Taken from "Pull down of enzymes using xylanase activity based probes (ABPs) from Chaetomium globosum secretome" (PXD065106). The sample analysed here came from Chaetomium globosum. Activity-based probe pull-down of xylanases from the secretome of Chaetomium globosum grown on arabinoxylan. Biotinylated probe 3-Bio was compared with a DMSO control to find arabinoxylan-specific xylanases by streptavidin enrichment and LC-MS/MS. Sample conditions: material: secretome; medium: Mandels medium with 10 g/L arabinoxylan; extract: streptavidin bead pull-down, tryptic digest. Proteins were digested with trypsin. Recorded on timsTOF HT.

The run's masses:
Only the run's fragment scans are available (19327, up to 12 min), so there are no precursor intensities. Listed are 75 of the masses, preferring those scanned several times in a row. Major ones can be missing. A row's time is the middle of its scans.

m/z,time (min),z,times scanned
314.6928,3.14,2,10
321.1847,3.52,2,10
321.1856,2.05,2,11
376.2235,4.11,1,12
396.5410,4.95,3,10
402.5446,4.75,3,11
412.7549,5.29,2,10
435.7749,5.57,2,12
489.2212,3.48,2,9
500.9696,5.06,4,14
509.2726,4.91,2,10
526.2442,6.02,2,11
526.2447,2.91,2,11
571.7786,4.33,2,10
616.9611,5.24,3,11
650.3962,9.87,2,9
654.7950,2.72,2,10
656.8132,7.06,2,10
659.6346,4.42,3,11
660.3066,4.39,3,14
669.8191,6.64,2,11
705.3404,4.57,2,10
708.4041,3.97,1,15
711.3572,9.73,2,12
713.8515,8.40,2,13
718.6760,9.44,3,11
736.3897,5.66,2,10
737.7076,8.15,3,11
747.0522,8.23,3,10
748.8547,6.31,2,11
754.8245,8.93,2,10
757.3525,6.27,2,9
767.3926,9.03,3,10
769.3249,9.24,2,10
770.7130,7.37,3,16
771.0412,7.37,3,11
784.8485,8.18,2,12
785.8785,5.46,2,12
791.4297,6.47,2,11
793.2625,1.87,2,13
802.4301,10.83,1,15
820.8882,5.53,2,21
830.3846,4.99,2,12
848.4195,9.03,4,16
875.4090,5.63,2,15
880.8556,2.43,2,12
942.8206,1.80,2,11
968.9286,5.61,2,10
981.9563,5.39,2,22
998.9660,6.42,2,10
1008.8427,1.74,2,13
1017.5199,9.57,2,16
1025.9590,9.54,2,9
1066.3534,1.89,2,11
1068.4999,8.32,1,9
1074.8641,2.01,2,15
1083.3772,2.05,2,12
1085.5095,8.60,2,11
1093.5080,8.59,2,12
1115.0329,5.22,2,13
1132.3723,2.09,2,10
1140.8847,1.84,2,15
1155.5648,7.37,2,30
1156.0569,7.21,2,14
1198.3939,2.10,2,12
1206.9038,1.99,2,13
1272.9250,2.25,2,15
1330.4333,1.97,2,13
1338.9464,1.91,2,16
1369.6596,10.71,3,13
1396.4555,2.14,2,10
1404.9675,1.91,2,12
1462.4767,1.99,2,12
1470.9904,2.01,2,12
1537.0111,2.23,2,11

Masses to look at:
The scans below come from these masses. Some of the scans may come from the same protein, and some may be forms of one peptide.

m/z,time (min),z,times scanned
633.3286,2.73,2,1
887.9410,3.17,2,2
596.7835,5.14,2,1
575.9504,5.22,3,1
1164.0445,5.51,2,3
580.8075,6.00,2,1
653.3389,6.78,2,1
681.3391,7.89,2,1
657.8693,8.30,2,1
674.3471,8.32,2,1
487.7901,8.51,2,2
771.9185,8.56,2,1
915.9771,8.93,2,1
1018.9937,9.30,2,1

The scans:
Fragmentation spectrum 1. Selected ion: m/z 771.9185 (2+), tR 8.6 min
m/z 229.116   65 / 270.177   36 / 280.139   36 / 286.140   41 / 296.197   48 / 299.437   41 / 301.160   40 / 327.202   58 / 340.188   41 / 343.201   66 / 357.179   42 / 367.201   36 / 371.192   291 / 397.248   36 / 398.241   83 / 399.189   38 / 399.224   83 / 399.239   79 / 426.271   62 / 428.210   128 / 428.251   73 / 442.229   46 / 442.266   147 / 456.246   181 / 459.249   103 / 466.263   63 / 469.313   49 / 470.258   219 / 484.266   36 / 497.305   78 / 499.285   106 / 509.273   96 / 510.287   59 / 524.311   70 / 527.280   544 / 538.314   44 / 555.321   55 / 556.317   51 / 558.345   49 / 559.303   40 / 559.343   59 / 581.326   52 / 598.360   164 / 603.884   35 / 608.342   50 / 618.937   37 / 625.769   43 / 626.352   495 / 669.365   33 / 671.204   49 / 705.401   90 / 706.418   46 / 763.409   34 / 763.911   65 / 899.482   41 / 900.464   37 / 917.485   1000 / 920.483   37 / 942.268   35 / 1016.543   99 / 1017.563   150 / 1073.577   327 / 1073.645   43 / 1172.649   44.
Fragment ions: int. EVG 286.14, int. AEVG 357.18, b4+ 371.19, a5+ 442.27, y8++ 459.25, b5+ 470.26, a6+ 499.29, b6-H2O+ 509.27, b6+ 527.28, y5+ 558.35, a7+ 598.36, b7-H2O+ 608.34, b7+ 626.35, y6+ 705.40, precursor-NH3++ 763.41, y8-H2O+ 899.48, y8-NH3+ 900.46, y8+ 917.49, y9+ 1016.54, y10+ 1073.58, y11+ 1172.65
Ranking:
  VAAEVGVPDFVVNAR (90%)
From: Uncharacterized protein (CHGG_03636, Q2H818)

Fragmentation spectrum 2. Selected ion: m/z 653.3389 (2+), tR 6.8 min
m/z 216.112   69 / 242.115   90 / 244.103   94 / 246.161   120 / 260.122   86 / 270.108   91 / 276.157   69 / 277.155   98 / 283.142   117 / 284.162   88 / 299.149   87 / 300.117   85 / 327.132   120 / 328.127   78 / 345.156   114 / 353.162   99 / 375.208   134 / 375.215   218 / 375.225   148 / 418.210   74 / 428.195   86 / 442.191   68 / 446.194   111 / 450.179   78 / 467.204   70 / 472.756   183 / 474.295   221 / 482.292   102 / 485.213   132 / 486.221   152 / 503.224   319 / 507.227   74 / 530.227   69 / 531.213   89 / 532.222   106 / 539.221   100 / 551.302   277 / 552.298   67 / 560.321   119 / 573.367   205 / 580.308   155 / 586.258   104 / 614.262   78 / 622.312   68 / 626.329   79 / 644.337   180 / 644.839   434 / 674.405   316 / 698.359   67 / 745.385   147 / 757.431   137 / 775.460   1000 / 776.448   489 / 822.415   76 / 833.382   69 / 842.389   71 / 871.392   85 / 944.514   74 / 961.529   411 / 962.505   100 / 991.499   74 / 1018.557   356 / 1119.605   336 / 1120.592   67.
Fragment ions: a3+ 260.12, b3-H2O+ 270.11, y2+ 276.16, b4-H2O+ 327.13, int. TGW 345.16, y3+ 375.23, y8-NH3++ 472.76, y4+ 474.30, a5+ 503.22, b5+ 531.21, y10-H2O++ 551.30, y5+ 573.37, b6-H2O+ 614.26, precursor-H2O++ 644.34, y6+ 674.41, y7-H2O+ 757.43, y7+ 775.46, y8-NH3+ 944.51, y8+ 961.53, y9+ 1018.56, y10+ 1119.61
Ranking:
  GETGWTTVVVEK (99%)
From: Uncharacterized protein (CHGG_04306, Q2H1P0)

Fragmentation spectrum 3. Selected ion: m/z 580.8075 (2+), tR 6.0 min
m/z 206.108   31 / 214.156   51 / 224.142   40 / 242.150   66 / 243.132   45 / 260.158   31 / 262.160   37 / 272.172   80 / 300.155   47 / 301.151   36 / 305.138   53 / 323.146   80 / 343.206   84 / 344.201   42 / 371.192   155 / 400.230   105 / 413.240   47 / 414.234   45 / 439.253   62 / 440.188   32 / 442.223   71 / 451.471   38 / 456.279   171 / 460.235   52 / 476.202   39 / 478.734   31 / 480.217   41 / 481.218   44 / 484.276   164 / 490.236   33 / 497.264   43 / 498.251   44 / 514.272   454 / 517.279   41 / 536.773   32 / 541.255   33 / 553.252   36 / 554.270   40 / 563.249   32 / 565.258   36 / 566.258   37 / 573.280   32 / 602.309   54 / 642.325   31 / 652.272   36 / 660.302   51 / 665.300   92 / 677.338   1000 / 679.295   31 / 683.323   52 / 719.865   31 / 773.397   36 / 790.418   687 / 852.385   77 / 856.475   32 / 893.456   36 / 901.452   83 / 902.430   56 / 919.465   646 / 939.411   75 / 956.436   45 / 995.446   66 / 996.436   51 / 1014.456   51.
Fragment ions: a3+ 214.16, b3-H2O+ 224.14, b3+ 242.15, int. IE 243.13, y2+ 272.17, int. GIE 300.16, y3+ 343.21, b4+ 371.19, y4+ 400.23, int. GIEL 413.24, a5+ 456.28, y8++ 460.24, b5+ 484.28, y5+ 514.27, y10-NH3++ 536.77, y6-NH3+ 660.30, y6+ 677.34, y7-NH3+ 773.40, y7+ 790.42, y8-H2O+ 901.45, y8-NH3+ 902.43, y8+ 919.47
Ranking:
  AGIELYNGAPR (99%)
From: Uncharacterized protein (CHGG_04306, Q2H1P0)

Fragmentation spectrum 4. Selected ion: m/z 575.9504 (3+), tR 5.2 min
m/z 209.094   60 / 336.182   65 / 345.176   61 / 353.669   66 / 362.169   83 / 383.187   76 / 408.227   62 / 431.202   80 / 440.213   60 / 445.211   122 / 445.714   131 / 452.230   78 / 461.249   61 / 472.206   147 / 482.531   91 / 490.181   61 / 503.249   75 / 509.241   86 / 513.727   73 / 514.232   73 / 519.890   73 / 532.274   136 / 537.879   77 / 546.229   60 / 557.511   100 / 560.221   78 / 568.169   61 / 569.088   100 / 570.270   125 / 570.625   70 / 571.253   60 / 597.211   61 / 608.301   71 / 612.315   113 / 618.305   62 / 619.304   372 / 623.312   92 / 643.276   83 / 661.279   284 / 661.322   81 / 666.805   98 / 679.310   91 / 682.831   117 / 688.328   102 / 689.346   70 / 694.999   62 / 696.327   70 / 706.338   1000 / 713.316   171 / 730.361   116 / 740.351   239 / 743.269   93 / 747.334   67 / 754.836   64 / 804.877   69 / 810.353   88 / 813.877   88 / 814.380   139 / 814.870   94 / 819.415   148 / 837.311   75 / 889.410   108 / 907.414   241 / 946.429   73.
Fragment ions: y6++ 353.67, b3+ 362.17, b9-H2O++ 445.21, b9-H2O++ iso1 445.71, y8-NH3++ 452.23, y4+ 532.27, precursor-NH3+++ 570.27, y5+ 619.30, y13++ 682.83, y6-H2O+ 688.33, y6+ 706.34, y14++ 740.35, y15-H2O++ 804.88, y15++ 813.88, y15++ iso1 814.38, y7+ 819.42, b9-H2O+ 889.41, b9+ 907.41
Ranking:
  VFDKDGSGTISSDELR (90%)
From: Calmodulin (CHGG_02390, Q2HBL4)

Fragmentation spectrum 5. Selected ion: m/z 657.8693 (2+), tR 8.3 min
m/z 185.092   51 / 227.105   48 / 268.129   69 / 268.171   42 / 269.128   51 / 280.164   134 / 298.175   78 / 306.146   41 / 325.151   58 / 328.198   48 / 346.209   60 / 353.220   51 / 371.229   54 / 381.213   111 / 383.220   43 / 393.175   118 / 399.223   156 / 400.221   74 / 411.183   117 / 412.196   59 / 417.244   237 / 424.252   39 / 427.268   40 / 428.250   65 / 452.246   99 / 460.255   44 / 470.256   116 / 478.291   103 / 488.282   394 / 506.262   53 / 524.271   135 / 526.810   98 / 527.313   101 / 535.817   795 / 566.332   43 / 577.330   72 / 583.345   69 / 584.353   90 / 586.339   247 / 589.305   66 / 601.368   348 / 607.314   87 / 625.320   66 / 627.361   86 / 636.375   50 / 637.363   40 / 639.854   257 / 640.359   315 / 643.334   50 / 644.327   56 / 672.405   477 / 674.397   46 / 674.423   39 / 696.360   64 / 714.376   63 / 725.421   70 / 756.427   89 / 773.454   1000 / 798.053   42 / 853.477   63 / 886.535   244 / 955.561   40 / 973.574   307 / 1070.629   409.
Fragment ions: int. PS 185.09, b2-H2O+ 227.11, int. PSI 298.18, y7-NH3++ 328.20, y3+ 346.21, int. TPSI 399.22, y4-NH3+ 400.22, b4-H2O+ 411.18, y4+ 417.24, y10-H2O++ 478.29, y5+ 488.28, b5-H2O+ 524.27, y11-H2O++ 526.81, y11-H2O++ iso1 527.31, y11++ 535.82, y12-H2O++ 577.33, int. PSITAL 583.35, y12++ 586.34, y6+ 601.37, b6-H2O+ 625.32, b6+ 643.33, y7+ 672.41, b7-H2O+ 696.36, b7+ 714.38, y8-NH3+ 756.43, y8+ 773.45, y9+ 886.54, y10-H2O+ 955.56, y10+ 973.57, y11+ 1070.63
Ranking:
  [Acetyl]-TTPSITALAAQAK (99%)
From: Uncharacterized protein (CHGG_03636, Q2H818)

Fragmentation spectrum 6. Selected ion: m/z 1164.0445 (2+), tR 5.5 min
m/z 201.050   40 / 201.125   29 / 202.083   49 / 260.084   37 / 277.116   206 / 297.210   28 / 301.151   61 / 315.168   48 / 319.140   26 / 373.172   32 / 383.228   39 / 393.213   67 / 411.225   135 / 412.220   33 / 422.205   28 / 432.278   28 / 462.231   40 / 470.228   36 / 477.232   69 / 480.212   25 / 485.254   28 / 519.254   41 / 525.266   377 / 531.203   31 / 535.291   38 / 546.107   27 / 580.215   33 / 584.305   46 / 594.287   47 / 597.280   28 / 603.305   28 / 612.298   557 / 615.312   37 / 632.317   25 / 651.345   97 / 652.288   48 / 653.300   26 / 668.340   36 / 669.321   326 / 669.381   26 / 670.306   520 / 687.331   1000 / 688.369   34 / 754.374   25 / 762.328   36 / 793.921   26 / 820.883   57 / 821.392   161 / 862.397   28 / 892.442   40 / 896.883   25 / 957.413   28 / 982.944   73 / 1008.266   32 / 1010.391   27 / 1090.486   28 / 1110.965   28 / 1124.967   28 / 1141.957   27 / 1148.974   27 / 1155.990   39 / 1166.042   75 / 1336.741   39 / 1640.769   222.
Fragment ions: none made
Ranking: no reliable match

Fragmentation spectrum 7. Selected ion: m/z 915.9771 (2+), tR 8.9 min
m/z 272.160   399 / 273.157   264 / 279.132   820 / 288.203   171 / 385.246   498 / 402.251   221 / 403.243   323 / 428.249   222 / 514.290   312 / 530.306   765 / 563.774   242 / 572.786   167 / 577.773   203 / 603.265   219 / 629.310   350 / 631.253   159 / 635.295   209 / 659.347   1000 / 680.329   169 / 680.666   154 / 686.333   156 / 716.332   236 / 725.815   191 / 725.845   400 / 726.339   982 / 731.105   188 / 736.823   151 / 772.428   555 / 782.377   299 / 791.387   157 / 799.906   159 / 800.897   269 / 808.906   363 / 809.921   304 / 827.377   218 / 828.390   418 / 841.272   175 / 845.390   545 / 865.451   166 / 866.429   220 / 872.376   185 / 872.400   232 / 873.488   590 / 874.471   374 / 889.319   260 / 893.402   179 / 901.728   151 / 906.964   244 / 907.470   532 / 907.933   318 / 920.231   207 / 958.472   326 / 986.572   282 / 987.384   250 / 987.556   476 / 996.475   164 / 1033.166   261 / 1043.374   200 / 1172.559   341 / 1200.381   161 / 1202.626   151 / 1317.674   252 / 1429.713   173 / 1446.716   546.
Fragment ions: b3+ 272.16, y2+ 288.20, b4+ 385.25, y3+ 402.25, b5+ 514.29, y4+ 530.31, b6+ 629.31, y5+ 659.35, y6+ 772.43, y14-H2O++ 799.91, y14++ 808.91, b8-H2O+ 827.38, b8+ 845.39, y15++ 865.45, y7+ 873.49, precursor-H2O++ 906.96, precursor-NH3++ 907.47, b9+ 958.47, y8+ 986.57, y10+ 1202.63, y11+ 1317.67, b13+ 1429.71, y12+ 1446.72
Ranking:
  TIGIEDSELTLEQNLR (99%)
From: Uncharacterized protein (CHGG_03636, Q2H818)

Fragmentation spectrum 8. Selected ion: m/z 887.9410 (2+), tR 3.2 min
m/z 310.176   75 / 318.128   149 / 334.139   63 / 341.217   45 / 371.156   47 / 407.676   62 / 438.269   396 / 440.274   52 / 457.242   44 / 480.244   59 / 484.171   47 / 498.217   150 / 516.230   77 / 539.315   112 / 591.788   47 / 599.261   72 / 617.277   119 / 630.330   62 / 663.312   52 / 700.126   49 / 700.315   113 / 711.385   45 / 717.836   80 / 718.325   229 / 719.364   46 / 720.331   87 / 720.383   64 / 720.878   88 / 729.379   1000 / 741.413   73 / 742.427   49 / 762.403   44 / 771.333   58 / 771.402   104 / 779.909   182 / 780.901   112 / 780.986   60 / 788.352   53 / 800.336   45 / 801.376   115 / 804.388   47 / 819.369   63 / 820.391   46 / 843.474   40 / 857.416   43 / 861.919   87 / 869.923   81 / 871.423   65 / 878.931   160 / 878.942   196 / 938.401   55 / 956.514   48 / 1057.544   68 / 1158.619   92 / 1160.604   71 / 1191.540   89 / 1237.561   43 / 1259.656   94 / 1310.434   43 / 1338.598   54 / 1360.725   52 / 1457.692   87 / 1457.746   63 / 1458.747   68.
Fragment ions: b3+ 318.13, y3+ 341.22, y4+ 438.27, b5-H2O+ 498.22, b5+ 516.23, y5+ 539.32, b6-H2O+ 599.26, b6+ 617.28, y12++ 630.33, b7-H2O+ 700.32, b7+ 718.33, y14-H2O++ 720.38, y14-NH3++ 720.88, y14++ 729.38, y7+ 741.41, y15-NH3++ 771.40, y15++ 779.91, b8-H2O+ 801.38, b8+ 819.37, precursor-H2O++ 878.93, y9+ 956.51, y10+ 1057.54, y11+ 1158.62, y12+ 1259.66, y14+ 1457.75, y14+ iso1 1458.75
Ranking:
  TDTPTTTTNTTTTPPPK (99%)
From: Uncharacterized protein (CHGG_04306, Q2H1P0)

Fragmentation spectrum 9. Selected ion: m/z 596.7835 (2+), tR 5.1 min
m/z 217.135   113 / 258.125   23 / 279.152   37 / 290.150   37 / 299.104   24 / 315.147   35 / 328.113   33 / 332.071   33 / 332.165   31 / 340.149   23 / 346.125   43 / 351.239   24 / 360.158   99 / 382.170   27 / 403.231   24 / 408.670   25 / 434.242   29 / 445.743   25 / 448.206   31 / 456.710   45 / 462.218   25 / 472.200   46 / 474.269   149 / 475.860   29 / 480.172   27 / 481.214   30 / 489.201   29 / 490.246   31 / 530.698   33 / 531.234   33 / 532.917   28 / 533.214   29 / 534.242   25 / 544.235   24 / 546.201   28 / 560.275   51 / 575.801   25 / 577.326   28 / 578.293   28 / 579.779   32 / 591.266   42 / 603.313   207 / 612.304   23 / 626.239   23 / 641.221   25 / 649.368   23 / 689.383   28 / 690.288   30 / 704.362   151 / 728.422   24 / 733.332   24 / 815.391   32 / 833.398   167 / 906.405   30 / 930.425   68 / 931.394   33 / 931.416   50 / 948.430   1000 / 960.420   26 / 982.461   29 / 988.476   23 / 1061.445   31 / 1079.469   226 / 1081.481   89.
Fragment ions: a2+ 217.14, y2+ 290.15, int. DET-H2O 328.11, a3+ 332.17, int. DET 346.13, b3+ 360.16, y3+ 403.23, y4+ 474.27, b4+ 489.20, y9-H2O++ 531.23, y5+ 603.31, y6+ 704.36, y7-H2O+ 815.39, y7+ 833.40, y8-H2O+ 930.43, y8-NH3+ 931.39, y8+ 948.43, y9-H2O+ 1061.45, y9+ 1079.47
Ranking:
  IMDETEALDR (99%)
From: Uncharacterized protein (CHGG_03636, Q2H818)

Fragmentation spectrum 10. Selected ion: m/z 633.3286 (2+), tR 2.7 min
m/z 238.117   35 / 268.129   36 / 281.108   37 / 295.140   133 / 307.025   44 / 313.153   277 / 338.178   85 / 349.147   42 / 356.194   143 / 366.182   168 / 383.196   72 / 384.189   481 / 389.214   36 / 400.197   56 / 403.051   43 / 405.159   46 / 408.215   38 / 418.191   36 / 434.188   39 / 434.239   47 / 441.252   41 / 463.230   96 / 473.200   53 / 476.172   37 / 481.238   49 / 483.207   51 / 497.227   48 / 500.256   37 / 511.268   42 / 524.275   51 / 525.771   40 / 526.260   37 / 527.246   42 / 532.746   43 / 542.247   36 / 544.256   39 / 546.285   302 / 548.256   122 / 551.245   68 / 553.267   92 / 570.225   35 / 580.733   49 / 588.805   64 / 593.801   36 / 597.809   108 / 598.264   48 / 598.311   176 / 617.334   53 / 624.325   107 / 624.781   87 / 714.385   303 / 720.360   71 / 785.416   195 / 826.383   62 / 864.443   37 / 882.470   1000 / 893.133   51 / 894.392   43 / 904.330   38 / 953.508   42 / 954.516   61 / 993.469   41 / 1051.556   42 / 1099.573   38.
Fragment ions: b4-H2O+ 295.14, b4+ 313.15, a5+ 356.19, b5-H2O+ 366.18, b5+ 384.19, int. PAPAP 434.24, b6-H2O+ 463.23, b6+ 481.24, y6+ 546.29, y14-H2O++ 588.81, y14++ 597.81, y7+ 617.33, precursor-H2O++ 624.33, y8+ 714.39, b9+ 720.36, y9+ 785.42, y10-H2O+ 864.44, y10+ 882.47, y11+ 953.51
Ranking:
  APGSAPAPAPASGSK (99%)
From: Uncharacterized protein (CHGG_04306, Q2H1P0)

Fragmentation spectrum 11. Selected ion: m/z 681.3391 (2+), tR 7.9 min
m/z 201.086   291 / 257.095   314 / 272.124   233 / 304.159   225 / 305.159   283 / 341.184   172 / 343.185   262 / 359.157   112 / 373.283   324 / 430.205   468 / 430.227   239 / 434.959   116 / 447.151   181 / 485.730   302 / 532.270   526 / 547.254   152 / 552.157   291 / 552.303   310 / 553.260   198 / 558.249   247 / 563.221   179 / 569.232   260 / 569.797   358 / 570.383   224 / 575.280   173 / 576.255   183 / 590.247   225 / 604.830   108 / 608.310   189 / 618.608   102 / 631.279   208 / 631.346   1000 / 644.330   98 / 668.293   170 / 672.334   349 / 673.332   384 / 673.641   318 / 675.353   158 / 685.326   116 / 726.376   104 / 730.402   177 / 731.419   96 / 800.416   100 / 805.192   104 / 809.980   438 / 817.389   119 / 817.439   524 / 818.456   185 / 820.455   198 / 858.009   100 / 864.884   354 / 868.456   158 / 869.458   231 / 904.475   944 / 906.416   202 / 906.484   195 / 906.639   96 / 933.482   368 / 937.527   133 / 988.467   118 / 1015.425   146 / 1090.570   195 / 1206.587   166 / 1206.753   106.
Fragment ions: b3+ 272.12, y2+ 304.16, y4+ 532.27, y5+ 631.35, precursor-H2O++ 672.33, y6+ 730.40, y7-NH3+ 800.42, y7+ 817.44, y8+ 904.48, y9+ 1090.57
Ranking:
  GVDWSSVVVEER (99%)
From: Arabinogalactan endo-beta-1,4-galactanase (CHGG_05856, Q2H659)

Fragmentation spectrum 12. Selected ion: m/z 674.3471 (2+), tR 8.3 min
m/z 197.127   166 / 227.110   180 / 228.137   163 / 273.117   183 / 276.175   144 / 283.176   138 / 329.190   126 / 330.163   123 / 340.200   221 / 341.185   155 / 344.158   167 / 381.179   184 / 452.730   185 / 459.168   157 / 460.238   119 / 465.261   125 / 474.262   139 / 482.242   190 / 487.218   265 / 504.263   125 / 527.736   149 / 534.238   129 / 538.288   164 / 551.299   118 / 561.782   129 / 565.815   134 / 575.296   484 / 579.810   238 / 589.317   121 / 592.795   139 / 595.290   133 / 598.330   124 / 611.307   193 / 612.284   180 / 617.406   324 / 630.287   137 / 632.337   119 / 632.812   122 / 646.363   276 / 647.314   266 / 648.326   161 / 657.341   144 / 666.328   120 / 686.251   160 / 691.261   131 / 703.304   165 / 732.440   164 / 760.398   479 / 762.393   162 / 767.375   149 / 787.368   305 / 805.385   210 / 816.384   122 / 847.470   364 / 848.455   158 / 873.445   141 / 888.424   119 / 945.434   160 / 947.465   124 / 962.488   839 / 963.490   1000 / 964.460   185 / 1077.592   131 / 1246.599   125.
Fragment ions: none made
Ranking: no confident match

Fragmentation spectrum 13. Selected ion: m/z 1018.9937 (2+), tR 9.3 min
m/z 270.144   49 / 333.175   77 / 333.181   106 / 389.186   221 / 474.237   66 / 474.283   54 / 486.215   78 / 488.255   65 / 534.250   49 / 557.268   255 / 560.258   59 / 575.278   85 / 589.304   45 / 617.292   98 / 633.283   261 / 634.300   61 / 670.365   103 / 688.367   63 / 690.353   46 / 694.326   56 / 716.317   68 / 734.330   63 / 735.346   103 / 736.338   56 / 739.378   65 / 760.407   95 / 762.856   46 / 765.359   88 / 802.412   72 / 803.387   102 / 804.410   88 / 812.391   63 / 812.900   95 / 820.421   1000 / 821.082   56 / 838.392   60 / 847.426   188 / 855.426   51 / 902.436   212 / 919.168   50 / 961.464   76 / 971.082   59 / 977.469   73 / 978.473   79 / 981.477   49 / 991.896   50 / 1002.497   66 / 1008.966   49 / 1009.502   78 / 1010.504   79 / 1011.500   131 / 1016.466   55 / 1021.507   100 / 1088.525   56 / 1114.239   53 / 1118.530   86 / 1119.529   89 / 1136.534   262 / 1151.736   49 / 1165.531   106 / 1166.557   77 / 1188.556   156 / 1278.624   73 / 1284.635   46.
Fragment ions: b3+ 270.14, y3+ 474.28, b5+ 486.22, y4+ 589.30, b6+ 633.28, y5+ 690.35, b7-H2O+ 716.32, b7+ 734.33, b8+ 847.43, y7+ 902.44, precursor-H2O++ 1008.97, y8+ 1016.47, y10+ 1188.56, y11-NH3+ 1284.64
Ranking:
  APTDTFTITANPDTDIWR isolated at M+2 (99%)
From: Uncharacterized protein (CHGG_04306, Q2H1P0)

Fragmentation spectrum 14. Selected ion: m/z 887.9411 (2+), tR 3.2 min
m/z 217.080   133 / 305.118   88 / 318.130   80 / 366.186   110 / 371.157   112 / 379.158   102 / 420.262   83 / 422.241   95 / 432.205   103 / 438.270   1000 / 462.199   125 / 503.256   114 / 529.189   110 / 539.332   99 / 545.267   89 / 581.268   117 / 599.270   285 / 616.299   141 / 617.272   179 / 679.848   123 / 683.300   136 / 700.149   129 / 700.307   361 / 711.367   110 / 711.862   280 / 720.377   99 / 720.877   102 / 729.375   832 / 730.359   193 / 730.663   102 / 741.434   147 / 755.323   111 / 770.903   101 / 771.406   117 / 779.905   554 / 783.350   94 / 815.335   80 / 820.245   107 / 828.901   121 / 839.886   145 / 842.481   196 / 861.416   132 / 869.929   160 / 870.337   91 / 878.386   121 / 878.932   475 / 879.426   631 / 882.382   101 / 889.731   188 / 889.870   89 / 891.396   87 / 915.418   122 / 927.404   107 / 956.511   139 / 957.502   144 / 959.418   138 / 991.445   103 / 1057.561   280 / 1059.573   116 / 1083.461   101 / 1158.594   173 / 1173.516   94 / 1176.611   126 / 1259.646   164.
Same precursor as scan 8 and at about the same time. Recurring here: that scan's b6+, y4+, y9+, y10+, y11+, y12+, y14++ and y15++.
Fragment ions: b2+ 217.08, b3+ 318.13, y4-H2O+ 420.26, y4+ 438.27, b6-H2O+ 599.27, b6+ 617.27, b7-H2O+ 700.31, y14-H2O++ 720.38, y14-NH3++ 720.88, y14++ 729.38, y15-H2O++ 770.90, y15-H2O++ iso1 771.41, y15++ 779.91, y16-NH3++ 828.90, precursor-H2O++ 878.93, precursor-NH3++ 879.43, b9-H2O+ 915.42, y9+ 956.51, y10+ 1057.56, y11+ 1158.59, y12+ 1259.65
Ranking:
  TDTPTTTTNTTTTPPPK (90%)
From: Uncharacterized protein (CHGG_04306, Q2H1P0)

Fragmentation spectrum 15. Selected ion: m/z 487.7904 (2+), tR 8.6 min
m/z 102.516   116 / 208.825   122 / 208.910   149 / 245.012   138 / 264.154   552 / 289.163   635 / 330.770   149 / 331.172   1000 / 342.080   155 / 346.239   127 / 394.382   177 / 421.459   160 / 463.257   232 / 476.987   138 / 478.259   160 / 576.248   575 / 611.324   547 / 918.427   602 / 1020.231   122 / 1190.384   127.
Fragment ions: none made
Ranking: no reliable match

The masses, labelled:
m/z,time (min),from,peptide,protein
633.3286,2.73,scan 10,APGSAPAPAPASGSK,Uncharacterized protein (Q2H1P0)
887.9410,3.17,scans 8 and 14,TDTPTTTTNTTTTPPPK,Uncharacterized protein (Q2H1P0)
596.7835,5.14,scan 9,IMDETEALDR,Uncharacterized protein (Q2H818)
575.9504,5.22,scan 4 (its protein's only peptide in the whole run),VFDKDGSGTISSDELR,Calmodulin (Q2HBL4) (rests on one peptide)
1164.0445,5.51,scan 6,unknown,-
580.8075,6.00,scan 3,AGIELYNGAPR,Uncharacterized protein (Q2H1P0)
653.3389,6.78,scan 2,GETGWTTVVVEK,Uncharacterized protein (Q2H1P0)
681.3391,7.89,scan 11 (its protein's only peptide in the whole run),GVDWSSVVVEER,"Arabinogalactan endo-beta-1,4-galactanase (Q2H659) (rests on one peptide)"
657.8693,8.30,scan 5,[Acetyl]-TTPSITALAAQAK,Uncharacterized protein (Q2H818)
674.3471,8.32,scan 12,unknown,-
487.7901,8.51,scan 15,unknown,-
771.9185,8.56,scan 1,VAAEVGVPDFVVNAR,Uncharacterized protein (Q2H818)
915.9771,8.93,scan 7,TIGIEDSELTLEQNLR,Uncharacterized protein (Q2H818)
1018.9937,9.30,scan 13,APTDTFTITANPDTDIWR isolated at M+2,Uncharacterized protein (Q2H1P0)

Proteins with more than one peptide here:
- Scans 1, 5, 7 and 9: 4 peptides of Uncharacterized protein (CHGG_03636, Q2H818). These scans cover residues 2-14, 59-74, 130-139 and 146-160 of its 711 residues.
- Scans 2, 3, 8, 10, 13 and 14: 5 peptides of Uncharacterized protein (CHGG_04306, Q2H1P0). These scans cover residues 2-19, 79-95, 99-109 and 128-154 of its 224 residues.